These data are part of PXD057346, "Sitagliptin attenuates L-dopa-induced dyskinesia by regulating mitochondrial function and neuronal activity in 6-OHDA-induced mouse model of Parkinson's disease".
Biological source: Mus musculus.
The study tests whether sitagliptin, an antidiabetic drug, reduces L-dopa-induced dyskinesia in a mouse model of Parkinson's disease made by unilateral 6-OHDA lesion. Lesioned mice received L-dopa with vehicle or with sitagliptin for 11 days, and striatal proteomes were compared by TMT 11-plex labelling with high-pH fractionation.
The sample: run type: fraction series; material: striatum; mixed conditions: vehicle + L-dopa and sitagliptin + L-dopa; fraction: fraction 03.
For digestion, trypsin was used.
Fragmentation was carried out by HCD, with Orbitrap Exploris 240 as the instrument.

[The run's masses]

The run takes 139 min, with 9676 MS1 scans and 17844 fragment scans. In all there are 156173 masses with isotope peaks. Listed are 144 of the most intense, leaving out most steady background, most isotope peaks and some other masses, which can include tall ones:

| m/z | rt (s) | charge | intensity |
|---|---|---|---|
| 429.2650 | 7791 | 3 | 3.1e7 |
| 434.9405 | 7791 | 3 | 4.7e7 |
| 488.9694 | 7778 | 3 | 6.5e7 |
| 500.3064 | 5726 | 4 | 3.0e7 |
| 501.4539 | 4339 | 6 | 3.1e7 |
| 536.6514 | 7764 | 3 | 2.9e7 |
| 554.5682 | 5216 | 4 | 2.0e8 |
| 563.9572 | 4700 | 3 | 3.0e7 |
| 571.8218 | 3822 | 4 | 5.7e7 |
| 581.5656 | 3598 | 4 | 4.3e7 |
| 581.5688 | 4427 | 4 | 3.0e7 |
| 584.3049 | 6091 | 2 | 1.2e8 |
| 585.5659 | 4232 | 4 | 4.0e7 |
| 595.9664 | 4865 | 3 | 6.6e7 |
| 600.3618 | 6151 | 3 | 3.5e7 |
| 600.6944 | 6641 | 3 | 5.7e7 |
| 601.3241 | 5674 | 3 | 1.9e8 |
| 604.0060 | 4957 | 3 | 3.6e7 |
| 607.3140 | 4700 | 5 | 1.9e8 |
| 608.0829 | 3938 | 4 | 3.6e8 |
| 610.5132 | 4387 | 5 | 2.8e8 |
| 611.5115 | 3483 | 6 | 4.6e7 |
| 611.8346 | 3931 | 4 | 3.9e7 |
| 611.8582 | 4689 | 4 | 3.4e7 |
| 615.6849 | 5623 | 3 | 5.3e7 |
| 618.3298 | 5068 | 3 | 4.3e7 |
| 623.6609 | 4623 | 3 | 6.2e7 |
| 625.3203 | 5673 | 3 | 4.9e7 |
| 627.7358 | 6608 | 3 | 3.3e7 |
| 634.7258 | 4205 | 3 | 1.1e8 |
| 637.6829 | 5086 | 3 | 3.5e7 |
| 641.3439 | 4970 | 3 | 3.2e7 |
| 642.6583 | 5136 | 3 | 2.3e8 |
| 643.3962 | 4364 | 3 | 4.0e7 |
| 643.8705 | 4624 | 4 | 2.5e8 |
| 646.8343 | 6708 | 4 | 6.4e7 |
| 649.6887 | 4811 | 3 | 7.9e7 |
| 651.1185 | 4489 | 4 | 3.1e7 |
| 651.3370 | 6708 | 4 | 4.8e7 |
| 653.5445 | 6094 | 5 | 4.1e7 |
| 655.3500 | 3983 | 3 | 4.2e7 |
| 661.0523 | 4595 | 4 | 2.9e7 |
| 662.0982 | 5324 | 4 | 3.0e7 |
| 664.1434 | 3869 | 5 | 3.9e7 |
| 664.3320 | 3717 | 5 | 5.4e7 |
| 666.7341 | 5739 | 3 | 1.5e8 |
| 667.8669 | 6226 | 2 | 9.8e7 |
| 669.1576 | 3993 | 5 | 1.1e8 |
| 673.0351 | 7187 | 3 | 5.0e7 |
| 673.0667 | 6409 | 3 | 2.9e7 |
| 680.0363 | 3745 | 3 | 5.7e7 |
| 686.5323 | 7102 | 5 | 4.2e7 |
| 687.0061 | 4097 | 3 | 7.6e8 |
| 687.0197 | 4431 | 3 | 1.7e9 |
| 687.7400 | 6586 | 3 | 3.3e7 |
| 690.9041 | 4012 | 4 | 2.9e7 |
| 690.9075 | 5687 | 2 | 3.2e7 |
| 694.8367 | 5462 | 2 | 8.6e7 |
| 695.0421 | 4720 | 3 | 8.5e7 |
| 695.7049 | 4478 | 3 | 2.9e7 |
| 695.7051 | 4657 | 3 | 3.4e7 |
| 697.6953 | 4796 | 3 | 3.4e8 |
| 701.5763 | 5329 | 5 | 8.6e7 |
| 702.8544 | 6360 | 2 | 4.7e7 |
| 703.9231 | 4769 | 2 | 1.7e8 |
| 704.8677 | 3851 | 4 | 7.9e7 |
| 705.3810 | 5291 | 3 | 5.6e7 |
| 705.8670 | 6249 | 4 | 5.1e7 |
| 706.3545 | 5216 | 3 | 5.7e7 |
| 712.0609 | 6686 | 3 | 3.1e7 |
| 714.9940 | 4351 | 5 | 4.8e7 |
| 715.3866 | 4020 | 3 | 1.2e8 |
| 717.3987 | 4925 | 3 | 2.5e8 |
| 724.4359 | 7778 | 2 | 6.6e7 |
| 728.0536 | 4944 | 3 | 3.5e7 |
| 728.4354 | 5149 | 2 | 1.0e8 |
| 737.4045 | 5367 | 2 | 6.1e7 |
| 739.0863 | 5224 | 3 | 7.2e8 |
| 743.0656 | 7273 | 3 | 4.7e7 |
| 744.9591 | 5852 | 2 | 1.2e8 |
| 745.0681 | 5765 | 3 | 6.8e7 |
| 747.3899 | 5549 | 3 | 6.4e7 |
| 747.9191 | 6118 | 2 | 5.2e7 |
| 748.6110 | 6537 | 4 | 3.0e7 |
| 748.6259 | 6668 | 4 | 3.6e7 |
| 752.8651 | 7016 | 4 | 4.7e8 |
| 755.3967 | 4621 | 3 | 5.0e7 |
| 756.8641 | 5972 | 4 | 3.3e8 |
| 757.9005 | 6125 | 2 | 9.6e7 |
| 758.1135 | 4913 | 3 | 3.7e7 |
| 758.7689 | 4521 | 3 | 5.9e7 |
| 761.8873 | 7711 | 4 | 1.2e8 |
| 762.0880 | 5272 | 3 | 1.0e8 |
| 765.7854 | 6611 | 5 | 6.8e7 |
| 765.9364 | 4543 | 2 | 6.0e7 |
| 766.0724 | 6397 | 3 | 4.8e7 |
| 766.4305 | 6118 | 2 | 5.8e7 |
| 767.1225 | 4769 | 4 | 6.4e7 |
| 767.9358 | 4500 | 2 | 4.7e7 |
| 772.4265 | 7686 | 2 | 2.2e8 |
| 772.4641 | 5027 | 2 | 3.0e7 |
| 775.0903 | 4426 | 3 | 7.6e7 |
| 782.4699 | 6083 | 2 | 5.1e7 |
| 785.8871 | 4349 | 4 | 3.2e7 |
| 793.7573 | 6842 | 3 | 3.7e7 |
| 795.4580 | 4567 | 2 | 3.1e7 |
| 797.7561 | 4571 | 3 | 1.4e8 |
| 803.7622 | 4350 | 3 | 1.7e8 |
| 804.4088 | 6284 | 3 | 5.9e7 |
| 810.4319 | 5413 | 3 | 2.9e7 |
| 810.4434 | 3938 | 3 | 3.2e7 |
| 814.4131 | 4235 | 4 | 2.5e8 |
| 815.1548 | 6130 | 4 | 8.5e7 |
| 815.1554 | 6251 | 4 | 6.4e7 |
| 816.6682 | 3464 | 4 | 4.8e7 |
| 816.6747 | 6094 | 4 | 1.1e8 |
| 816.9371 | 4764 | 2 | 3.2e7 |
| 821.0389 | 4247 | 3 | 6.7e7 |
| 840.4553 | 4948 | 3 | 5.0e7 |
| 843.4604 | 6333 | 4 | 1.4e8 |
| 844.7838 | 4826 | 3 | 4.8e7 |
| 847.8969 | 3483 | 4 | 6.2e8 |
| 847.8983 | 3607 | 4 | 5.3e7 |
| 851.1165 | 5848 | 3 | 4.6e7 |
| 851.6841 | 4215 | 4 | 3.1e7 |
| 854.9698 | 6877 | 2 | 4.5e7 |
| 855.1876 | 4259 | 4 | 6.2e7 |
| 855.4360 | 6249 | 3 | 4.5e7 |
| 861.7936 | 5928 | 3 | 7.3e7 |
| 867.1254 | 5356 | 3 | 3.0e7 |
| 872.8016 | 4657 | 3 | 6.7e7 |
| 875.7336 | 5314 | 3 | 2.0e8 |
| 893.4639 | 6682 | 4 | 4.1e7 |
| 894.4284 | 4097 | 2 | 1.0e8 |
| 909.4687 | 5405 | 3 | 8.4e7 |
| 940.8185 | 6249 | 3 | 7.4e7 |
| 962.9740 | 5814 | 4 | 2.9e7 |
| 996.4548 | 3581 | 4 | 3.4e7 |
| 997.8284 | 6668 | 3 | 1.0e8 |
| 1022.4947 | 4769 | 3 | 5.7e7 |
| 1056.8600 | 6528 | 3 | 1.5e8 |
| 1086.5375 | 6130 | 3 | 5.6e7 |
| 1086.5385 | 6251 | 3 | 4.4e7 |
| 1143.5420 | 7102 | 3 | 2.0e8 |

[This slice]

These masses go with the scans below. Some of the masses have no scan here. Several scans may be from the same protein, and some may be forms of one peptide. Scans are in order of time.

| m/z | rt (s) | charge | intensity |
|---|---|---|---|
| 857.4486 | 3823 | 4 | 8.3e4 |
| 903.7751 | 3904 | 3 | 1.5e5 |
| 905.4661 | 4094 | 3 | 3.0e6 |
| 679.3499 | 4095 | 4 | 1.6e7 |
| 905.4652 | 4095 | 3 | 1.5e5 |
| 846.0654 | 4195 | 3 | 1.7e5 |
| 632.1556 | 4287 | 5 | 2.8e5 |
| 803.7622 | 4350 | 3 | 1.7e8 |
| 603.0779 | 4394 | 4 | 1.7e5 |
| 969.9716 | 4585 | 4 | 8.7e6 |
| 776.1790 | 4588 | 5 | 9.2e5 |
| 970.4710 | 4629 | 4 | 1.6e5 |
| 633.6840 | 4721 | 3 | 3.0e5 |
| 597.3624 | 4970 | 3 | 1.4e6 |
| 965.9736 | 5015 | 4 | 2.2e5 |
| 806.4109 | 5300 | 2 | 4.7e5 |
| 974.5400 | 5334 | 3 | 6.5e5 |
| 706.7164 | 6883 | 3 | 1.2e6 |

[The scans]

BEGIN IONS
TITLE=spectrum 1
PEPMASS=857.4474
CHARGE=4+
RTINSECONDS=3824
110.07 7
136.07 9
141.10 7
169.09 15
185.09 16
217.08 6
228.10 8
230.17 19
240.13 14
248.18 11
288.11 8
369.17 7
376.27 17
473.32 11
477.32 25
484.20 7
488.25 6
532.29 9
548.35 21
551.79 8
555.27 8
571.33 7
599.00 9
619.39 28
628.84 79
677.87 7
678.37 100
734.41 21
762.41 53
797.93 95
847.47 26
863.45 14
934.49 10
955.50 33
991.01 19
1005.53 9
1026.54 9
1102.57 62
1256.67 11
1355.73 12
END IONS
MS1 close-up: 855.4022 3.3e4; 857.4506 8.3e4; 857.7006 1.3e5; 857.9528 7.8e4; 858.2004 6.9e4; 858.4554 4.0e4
Best hit: (+229.16)-EEPK(+229.16)QADVPAAVTDAAATTPAAEDAATK(+229.16) (99%)
From: Neuromodulin (Gap43, P06837)
Matched peaks: 141.10 = int. PA-CO, 169.09 = int. PA, 217.08 = int. TD, 230.17 = cleaved tag, 240.13 = int. PAA, 288.11 = int. TDA, 369.17 = int. PAAE, 376.27 = y(1), 477.32 = y(2), 484.20 = int. PAAED, 488.25 = b(2), 548.35 = y(3), 551.79 = y(9)^2, 555.27 = int. PAAVTD, 571.33 = b(6)^2, 619.39 = y(4), 628.84 = b(7)^2, 678.37 = b(8)^2, 734.41 = y(5), 762.41 = b(10)^2, 797.93 = b(11)^2, 847.47 = b(12)^2, 863.45 = y(6), 934.49 = y(7), 955.50 = b(14)^2, 991.01 = b(15)^2, 1005.53 = y(8), 1026.54 = b(16)^2, 1102.57 = y(9), 1256.67 = b(7), 1355.73 = b(8)

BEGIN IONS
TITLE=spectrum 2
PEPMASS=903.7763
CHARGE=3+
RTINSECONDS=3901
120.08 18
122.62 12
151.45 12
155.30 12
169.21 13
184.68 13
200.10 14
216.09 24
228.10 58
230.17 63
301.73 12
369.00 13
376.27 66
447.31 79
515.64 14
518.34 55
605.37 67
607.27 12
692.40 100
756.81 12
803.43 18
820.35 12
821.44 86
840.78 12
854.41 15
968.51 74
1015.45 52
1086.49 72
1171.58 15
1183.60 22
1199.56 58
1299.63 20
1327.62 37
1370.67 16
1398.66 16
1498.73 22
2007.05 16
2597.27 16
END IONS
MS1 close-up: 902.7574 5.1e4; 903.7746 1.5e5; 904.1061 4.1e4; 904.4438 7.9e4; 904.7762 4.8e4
Best hit: LSELDDRADALQAGASQFESSAAK(+229.16) (99%)
From: Vesicle-associated membrane protein 1 (Vamp1, Q62442)
Matched peaks: 120.08 = imm. F, 200.10 = int. QA, 216.09 = int. SQ, 230.17 = cleaved tag, 376.27 = y(1), 447.31 = y(2), 518.34 = y(3), 605.37 = y(4), 692.40 = y(5), 803.43 = y(6)-H2O, 821.44 = y(6), 968.51 = y(7), 1015.45 = b(9), 1086.49 = b(10), 1171.58 = a(11), 1183.60 = y(9), 1199.56 = b(11), 1299.63 = a(12), 1327.62 = b(12), 1370.67 = a(13), 1398.66 = b(13)

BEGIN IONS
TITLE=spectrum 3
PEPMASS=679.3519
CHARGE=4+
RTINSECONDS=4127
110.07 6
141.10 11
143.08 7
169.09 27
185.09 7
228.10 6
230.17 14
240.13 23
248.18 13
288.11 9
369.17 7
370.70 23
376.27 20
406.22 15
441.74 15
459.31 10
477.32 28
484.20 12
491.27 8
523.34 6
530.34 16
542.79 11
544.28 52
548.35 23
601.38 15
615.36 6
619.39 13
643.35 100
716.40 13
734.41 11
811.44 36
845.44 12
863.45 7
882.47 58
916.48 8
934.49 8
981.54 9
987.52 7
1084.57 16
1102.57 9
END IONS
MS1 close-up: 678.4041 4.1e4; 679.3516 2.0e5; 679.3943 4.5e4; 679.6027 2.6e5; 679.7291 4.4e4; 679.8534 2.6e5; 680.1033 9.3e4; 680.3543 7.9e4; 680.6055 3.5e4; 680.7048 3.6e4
Against scan 1, the neutral mass is about 712.38 Da lighter. Shared peaks include that scan's y(1), y(2), y(3), y(4), y(5), y(6), y(7) and y(9). Shifted by that mass: scan 1's b(7) to 544.28 (b(3) here), b(8) to 643.35 (b(4) here).
Best hit: (+229.16)-QADVPAAVTDAAATTPAAEDAATK(+229.16) (99%)
From: Neuromodulin (Gap43, P06837)
Matched peaks: 141.10 = int. PA-CO, 143.08 = int. AA, 169.09 = int. PA, 230.17 = cleaved tag, 240.13 = int. PAA, 288.11 = int. TDA, 369.17 = int. PAAE, 376.27 = y(1), 459.31 = y(2)-H2O, 477.32 = y(2), 484.20 = int. PAAED, 530.34 = y(3)-H2O, 542.79 = y(9)-H2O^2, 544.28 = b(3), 548.35 = y(3), 601.38 = y(4)-H2O, 615.36 = a(4), 619.39 = y(4), 643.35 = b(4), 716.40 = y(5)-H2O, 734.41 = y(5), 811.44 = b(6), 845.44 = y(6)-H2O, 863.45 = y(6), 882.47 = b(7), 916.48 = y(7)-H2O, 934.49 = y(7), 981.54 = b(8), 987.52 = y(8)-H2O, 1084.57 = y(9)-H2O, 1102.57 = y(9)

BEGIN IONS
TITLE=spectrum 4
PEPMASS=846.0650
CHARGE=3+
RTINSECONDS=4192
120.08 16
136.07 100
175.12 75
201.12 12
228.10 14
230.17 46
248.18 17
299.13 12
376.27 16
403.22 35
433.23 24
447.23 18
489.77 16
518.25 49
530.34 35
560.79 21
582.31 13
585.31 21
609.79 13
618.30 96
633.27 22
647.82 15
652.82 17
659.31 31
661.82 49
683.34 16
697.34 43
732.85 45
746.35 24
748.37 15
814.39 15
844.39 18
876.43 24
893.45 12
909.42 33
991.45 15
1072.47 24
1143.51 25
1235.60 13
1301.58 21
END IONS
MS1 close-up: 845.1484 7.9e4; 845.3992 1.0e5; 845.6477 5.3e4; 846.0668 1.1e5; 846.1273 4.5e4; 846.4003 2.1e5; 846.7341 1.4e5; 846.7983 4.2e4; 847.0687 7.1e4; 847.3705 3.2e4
Best hit: (+229.16)-SREYQLNDSAAYYLN(+0.98)DLDR (99%)
From: Guanine nucleotide-binding protein G(i) subunit alpha-1 (Gnai1, B2RSH2)
Matched peaks: 136.07 = imm. Y, 175.12 = y(1), 230.17 = cleaved tag, 403.22 = y(3), 447.23 = b(5)^2, 518.25 = y(4), 560.79 = b(7)^2, 585.31 = b(3)-NH3, 609.79 = b(8)-NH3^2, 618.30 = b(8)^2, 633.27 = y(5), 652.82 = b(9)-H2O^2, 661.82 = b(9)^2, 697.34 = b(10)^2, 732.85 = b(11)^2, 746.35 = y(6), 748.37 = b(4)-NH3, 814.39 = b(12)^2, 876.43 = b(5)-NH3, 893.45 = b(5), 909.42 = y(7), 1072.47 = y(8), 1143.51 = y(9), 1235.60 = b(8), 1301.58 = y(11)

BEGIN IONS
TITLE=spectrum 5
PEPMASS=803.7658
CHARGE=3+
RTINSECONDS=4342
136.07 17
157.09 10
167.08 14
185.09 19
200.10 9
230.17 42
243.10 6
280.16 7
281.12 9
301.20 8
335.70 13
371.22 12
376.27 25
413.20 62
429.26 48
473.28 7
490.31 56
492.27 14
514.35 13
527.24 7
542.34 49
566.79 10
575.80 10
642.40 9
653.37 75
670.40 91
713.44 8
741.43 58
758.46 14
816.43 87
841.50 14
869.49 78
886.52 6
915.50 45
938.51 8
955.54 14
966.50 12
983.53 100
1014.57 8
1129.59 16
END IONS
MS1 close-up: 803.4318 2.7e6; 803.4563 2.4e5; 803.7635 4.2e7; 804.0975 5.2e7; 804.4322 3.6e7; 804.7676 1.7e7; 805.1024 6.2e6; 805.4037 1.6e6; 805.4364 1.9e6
Best hit: (+229.16)-AQIQAQNPSIDVVYYNK(+229.16) (99%)
From: Sideroflexin-3 (Sfxn3, Q91V61)
Matched peaks: 136.07 = imm. Y, 157.09 = int. PS-CO, 167.08 = int. PS-H2O, 185.09 = int. PS, 200.10 = int. QA, 230.17 = cleaved tag, 243.10 = int. QN, 301.20 = b(1), 376.27 = y(1), 413.20 = int. PSID, 429.26 = b(2), 473.28 = y(2)-NH3, 490.31 = y(2), 514.35 = a(3), 542.34 = b(3), 642.40 = a(4), 653.37 = y(3), 670.40 = b(4), 713.44 = a(5), 741.43 = b(5), 816.43 = y(4), 841.50 = a(6), 869.49 = b(6), 915.50 = y(5), 955.54 = a(7), 966.50 = b(7)-NH3, 983.53 = b(7), 1014.57 = y(6), 1129.59 = y(7)

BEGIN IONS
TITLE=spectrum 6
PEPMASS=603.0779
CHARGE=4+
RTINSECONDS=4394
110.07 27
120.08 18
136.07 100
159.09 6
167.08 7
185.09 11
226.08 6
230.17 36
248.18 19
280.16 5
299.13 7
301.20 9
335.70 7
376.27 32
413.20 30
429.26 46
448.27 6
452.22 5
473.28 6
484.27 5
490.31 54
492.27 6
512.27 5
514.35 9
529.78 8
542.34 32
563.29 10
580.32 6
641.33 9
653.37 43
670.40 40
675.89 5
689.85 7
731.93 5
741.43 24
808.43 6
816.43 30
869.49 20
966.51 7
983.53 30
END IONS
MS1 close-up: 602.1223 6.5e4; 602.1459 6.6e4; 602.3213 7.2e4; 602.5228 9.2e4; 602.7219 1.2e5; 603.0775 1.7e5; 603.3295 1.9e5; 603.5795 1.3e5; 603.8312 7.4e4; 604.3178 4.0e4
Same neutral mass as scan 5, in a different charge state. Shared peaks include scan 5's b(4), b(5), b(6), b(7), y(1), y(2), y(3) and y(4).
Best hit: (+229.16)-AQIQAQNPSIDVVYYNK(+229.16) (99%)
From: Sideroflexin-3 (Sfxn3, Q91V61)
Matched peaks: 136.07 = imm. Y, 167.08 = int. PS-H2O, 185.09 = int. PS, 230.17 = cleaved tag, 301.20 = b(1), 376.27 = y(1), 413.20 = int. PSID, 429.26 = b(2), 473.28 = y(2)-NH3, 490.31 = y(2), 512.27 = int. PSIDV, 514.35 = a(3), 542.34 = b(3), 653.37 = y(3), 670.40 = b(4), 741.43 = b(5), 816.43 = y(4), 869.49 = b(6), 966.51 = b(7)-NH3, 983.53 = b(7)

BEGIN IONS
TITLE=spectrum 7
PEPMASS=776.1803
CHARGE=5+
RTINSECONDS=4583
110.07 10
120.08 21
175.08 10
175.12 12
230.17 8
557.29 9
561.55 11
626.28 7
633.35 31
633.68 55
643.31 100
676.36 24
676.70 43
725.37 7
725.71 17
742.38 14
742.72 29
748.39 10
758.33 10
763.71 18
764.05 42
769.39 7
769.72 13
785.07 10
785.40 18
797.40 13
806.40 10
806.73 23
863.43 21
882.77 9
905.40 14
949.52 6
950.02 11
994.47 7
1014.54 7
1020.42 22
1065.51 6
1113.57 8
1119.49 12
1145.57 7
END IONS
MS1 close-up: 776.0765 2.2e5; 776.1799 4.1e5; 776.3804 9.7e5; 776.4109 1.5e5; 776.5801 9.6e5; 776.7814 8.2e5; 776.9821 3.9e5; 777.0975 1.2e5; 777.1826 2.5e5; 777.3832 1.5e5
Best hit: (+229.16)-LLPERK(+229.16)EVEETDEM(+15.99)DQVELVDFDPNQER (90%)
From: DnaJ homolog subfamily A member 1 (Dnaja1, P63037)
Matched peaks: 120.08 = imm. F, 175.12 = y(1), 230.17 = cleaved tag, 626.28 = y(5)-NH3, 633.35 = b(12)^3, 633.68 = b(12)^3 isotope, 643.31 = y(5), 676.36 = b(13)^3, 676.70 = b(13)^3 isotope, 725.37 = b(14)^3, 758.33 = y(6), 763.71 = b(15)^3, 764.05 = b(15)^3 isotope, 806.40 = b(16)^3, 806.73 = b(16)^3 isotope, 905.40 = y(7), 949.52 = b(12)^2, 950.02 = b(12)^2 isotope, 1020.42 = y(8), 1119.49 = y(9)

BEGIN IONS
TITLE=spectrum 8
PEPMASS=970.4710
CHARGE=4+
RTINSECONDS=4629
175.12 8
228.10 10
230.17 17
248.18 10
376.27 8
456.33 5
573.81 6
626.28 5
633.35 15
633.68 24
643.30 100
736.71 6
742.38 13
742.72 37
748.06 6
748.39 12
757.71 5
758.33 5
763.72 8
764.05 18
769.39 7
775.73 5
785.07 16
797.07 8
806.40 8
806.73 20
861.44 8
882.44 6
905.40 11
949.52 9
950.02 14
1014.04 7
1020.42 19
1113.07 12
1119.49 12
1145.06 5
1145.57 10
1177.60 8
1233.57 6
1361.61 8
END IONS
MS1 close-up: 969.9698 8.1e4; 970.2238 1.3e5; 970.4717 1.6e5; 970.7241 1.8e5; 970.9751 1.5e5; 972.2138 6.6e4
Best hit: (+229.16)-LLPERK(+229.16)EVEETDEM(+15.99)DQVELVDFDPNQER picked at isotope +2 (80%); (+229.16)-LLPERK(+229.16)EVEETDEM(+15.99)DQ(+0.98)VELVDFDPNQER picked at isotope +1 (10%)
A deamidated peptide is hard to tell from a heavier isotope of the unmodified one.
From: DnaJ homolog subfamily A member 1 (Dnaja1, P63037)
Matched peaks (top candidate): 175.12 = y(1), 230.17 = cleaved tag, 456.33 = b(2), 626.28 = y(5)-NH3, 633.35 = b(12)^3, 633.68 = b(12)^3 isotope, 643.30 = y(5), 758.33 = y(6), 763.72 = b(15)^3, 764.05 = b(15)^3 isotope, 806.40 = b(16)^3, 806.73 = b(16)^3 isotope, 882.44 = b(18)^3, 905.40 = y(7), 949.52 = b(12)^2, 950.02 = b(12)^2 isotope, 1014.04 = b(13)^2, 1020.42 = y(8), 1119.49 = y(9), 1145.06 = b(15)^2, 1145.57 = b(15)^2 isotope, 1361.61 = y(11)

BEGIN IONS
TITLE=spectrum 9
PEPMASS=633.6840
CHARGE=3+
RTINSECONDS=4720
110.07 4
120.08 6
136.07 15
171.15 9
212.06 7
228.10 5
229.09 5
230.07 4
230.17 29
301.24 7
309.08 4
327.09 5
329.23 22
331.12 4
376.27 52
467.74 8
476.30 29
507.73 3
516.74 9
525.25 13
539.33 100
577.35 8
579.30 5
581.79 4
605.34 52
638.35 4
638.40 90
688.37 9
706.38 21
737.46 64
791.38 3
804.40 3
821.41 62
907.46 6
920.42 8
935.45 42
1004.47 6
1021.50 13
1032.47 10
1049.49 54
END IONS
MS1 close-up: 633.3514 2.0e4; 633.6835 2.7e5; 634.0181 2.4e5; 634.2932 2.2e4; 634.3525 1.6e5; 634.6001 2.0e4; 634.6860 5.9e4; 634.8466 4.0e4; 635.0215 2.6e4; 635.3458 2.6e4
Best hit: (+229.16)-VFETDNNIVVYK(+229.16) (99%)
From: 6-pyruvoyl tetrahydrobiopterin synthase (Pts, Q9R1Z7)
Matched peaks: 120.08 = imm. F, 136.07 = imm. Y, 229.09 = int. NN, 230.07 = int. DN, 230.17 = cleaved tag, 301.24 = a(1), 329.23 = b(1), 331.12 = int. TDN, 376.27 = y(1), 476.30 = b(2), 539.33 = y(2), 577.35 = a(3), 605.34 = b(3), 638.40 = y(3), 688.37 = b(4)-H2O, 706.38 = b(4), 737.46 = y(4), 821.41 = b(5), 907.46 = a(6), 935.45 = b(6), 1021.50 = a(7), 1032.47 = b(7)-NH3, 1049.49 = b(7)

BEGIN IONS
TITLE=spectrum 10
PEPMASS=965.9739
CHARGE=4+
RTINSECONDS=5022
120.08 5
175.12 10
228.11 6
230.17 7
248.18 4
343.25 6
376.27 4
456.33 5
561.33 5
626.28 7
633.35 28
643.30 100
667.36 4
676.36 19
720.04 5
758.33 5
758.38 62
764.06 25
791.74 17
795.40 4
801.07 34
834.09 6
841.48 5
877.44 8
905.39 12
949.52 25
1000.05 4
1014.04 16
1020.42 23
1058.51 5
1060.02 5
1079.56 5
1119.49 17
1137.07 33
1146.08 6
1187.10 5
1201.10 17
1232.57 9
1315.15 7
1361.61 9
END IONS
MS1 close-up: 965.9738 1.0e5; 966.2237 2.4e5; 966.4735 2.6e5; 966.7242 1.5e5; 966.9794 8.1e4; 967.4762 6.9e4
Against scan 7, the neutral mass is about 16.00 Da lighter. The peaks in common include that scan's b(12)^3, b(13)^3, y(1), y(5), y(6), y(7), y(8) and y(9). Moved by the same mass, divided by the ion's charge: that scan's b(14)^3 to 720.04, b(15)^3 to 758.38, b(16)^3 to 801.07.
Best hit: (+229.16)-LLPERK(+229.16)EVEETDEMDQVELVDFDPNQER (99%)
From: DnaJ homolog subfamily A member 1 (Dnaja1, P63037)
Matched peaks: 120.08 = imm. F, 175.12 = y(1), 230.17 = cleaved tag, 343.25 = b(1), 456.33 = b(2), 561.33 = b(10)^3, 626.28 = y(5)-NH3, 633.35 = b(12)^3, 643.30 = y(5), 676.36 = b(13)^3, 720.04 = b(14)^3, 758.33 = y(6), 758.38 = b(15)^3, 801.07 = b(16)^3, 834.09 = b(17)^3, 841.48 = b(10)^2, 905.39 = y(7), 949.52 = b(12)^2, 1014.04 = b(13)^2, 1020.42 = y(8), 1079.56 = b(14)^2, 1119.49 = y(9), 1137.07 = b(15)^2, 1201.10 = b(16)^2, 1232.57 = y(10), 1315.15 = b(18)^2, 1361.61 = y(11)

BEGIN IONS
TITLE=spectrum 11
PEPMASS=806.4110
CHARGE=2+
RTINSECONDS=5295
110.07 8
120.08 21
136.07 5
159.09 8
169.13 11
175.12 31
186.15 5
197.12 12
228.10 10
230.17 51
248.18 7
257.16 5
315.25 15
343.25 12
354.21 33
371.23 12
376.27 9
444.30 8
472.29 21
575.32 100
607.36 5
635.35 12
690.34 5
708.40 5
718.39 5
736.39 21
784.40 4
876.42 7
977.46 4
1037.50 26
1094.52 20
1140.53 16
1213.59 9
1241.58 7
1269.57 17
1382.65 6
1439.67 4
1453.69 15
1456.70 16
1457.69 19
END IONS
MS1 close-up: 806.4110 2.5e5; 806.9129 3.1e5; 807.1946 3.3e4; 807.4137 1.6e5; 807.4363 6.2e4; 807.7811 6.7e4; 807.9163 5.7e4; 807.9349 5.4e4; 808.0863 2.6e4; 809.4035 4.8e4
Best hit: (+229.16)-IEYTWDGFPVR (99%)
From: UPF0462 protein C4orf33 homolog (D3Ertd751e, Q8BGN2)
Matched peaks: 120.08 = imm. F, 136.07 = imm. Y, 159.09 = imm. W, 169.13 = int. PV-CO, 175.12 = y(1), 197.12 = int. PV, 230.17 = cleaved tag, 257.16 = y(2)-NH3, 315.25 = a(1), 343.25 = b(1), 354.21 = y(3)-NH3, 371.23 = y(3), 444.30 = a(2), 472.29 = b(2), 575.32 = y(5), 607.36 = a(3), 635.35 = b(3), 690.34 = y(6), 708.40 = a(4), 718.39 = b(4)-H2O, 736.39 = b(4), 876.42 = y(7), 977.46 = y(8), 1037.50 = b(6), 1094.52 = b(7), 1140.53 = y(9), 1213.59 = a(8), 1241.58 = b(8), 1269.57 = y(10)

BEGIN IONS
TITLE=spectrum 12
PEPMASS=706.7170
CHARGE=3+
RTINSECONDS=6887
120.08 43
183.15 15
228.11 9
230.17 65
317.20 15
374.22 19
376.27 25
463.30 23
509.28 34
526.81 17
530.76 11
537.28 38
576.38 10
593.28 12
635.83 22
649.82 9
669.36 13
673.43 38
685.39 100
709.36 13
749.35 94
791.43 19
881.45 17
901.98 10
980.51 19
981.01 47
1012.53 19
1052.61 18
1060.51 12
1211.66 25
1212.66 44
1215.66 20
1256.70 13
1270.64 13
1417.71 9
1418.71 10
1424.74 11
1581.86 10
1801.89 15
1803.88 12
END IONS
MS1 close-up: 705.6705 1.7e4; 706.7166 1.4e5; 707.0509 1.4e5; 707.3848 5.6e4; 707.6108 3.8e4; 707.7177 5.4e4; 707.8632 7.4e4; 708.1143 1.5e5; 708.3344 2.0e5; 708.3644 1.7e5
Best hit: none found

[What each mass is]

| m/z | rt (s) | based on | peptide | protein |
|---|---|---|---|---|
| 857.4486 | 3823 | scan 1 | (+229.16)-EEPK(+229.16)QADVPAAVTDAAATTPAAEDAATK(+229.16) | Gap43 |
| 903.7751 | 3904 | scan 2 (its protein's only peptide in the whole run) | LSELDDRADALQAGASQFESSAAK(+229.16) | Vamp1 (rests on one peptide) |
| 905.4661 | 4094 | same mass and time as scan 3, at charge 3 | (+229.16)-QADVPAAVTDAAATTPAAEDAATK(+229.16) | Gap43 |
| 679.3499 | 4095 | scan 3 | (+229.16)-QADVPAAVTDAAATTPAAEDAATK(+229.16) | Gap43 |
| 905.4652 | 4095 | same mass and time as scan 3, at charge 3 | (+229.16)-QADVPAAVTDAAATTPAAEDAATK(+229.16) | Gap43 |
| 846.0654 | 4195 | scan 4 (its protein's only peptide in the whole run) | (+229.16)-SREYQLNDSAAYYLN(+0.98)DLDR | Gnai1 (rests on one peptide) |
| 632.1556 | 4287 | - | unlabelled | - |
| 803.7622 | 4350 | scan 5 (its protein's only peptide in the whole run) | (+229.16)-AQIQAQNPSIDVVYYNK(+229.16) | Sfxn3 (rests on one peptide) |
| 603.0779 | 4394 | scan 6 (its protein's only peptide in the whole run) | (+229.16)-AQIQAQNPSIDVVYYNK(+229.16) | Sfxn3 (rests on one peptide) |
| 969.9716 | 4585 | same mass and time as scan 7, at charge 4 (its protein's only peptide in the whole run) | (+229.16)-LLPERK(+229.16)EVEETDEM(+15.99)DQVELVDFDPNQER | Dnaja1 (rests on one peptide) |
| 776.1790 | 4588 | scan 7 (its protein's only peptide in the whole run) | (+229.16)-LLPERK(+229.16)EVEETDEM(+15.99)DQVELVDFDPNQER | Dnaja1 (rests on one peptide) |
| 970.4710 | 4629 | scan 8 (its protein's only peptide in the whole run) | (+229.16)-LLPERK(+229.16)EVEETDEM(+15.99)DQVELVDFDPNQER picked at isotope +2 (uncertain) | Dnaja1 (rests on one peptide) |
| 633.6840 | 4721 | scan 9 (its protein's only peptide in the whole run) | (+229.16)-VFETDNNIVVYK(+229.16) | Pts (rests on one peptide) |
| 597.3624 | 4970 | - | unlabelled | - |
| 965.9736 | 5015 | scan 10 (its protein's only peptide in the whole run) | (+229.16)-LLPERK(+229.16)EVEETDEMDQVELVDFDPNQER | Dnaja1 (rests on one peptide) |
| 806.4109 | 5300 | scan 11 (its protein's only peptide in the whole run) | (+229.16)-IEYTWDGFPVR | D3Ertd751e (rests on one peptide) |
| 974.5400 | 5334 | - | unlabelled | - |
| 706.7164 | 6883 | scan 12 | unlabelled | - |

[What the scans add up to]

- Scans 1 and 3: 2 peptides of Neuromodulin (Gap43, P06837). These scans cover residues 154-181 of its 227 residues.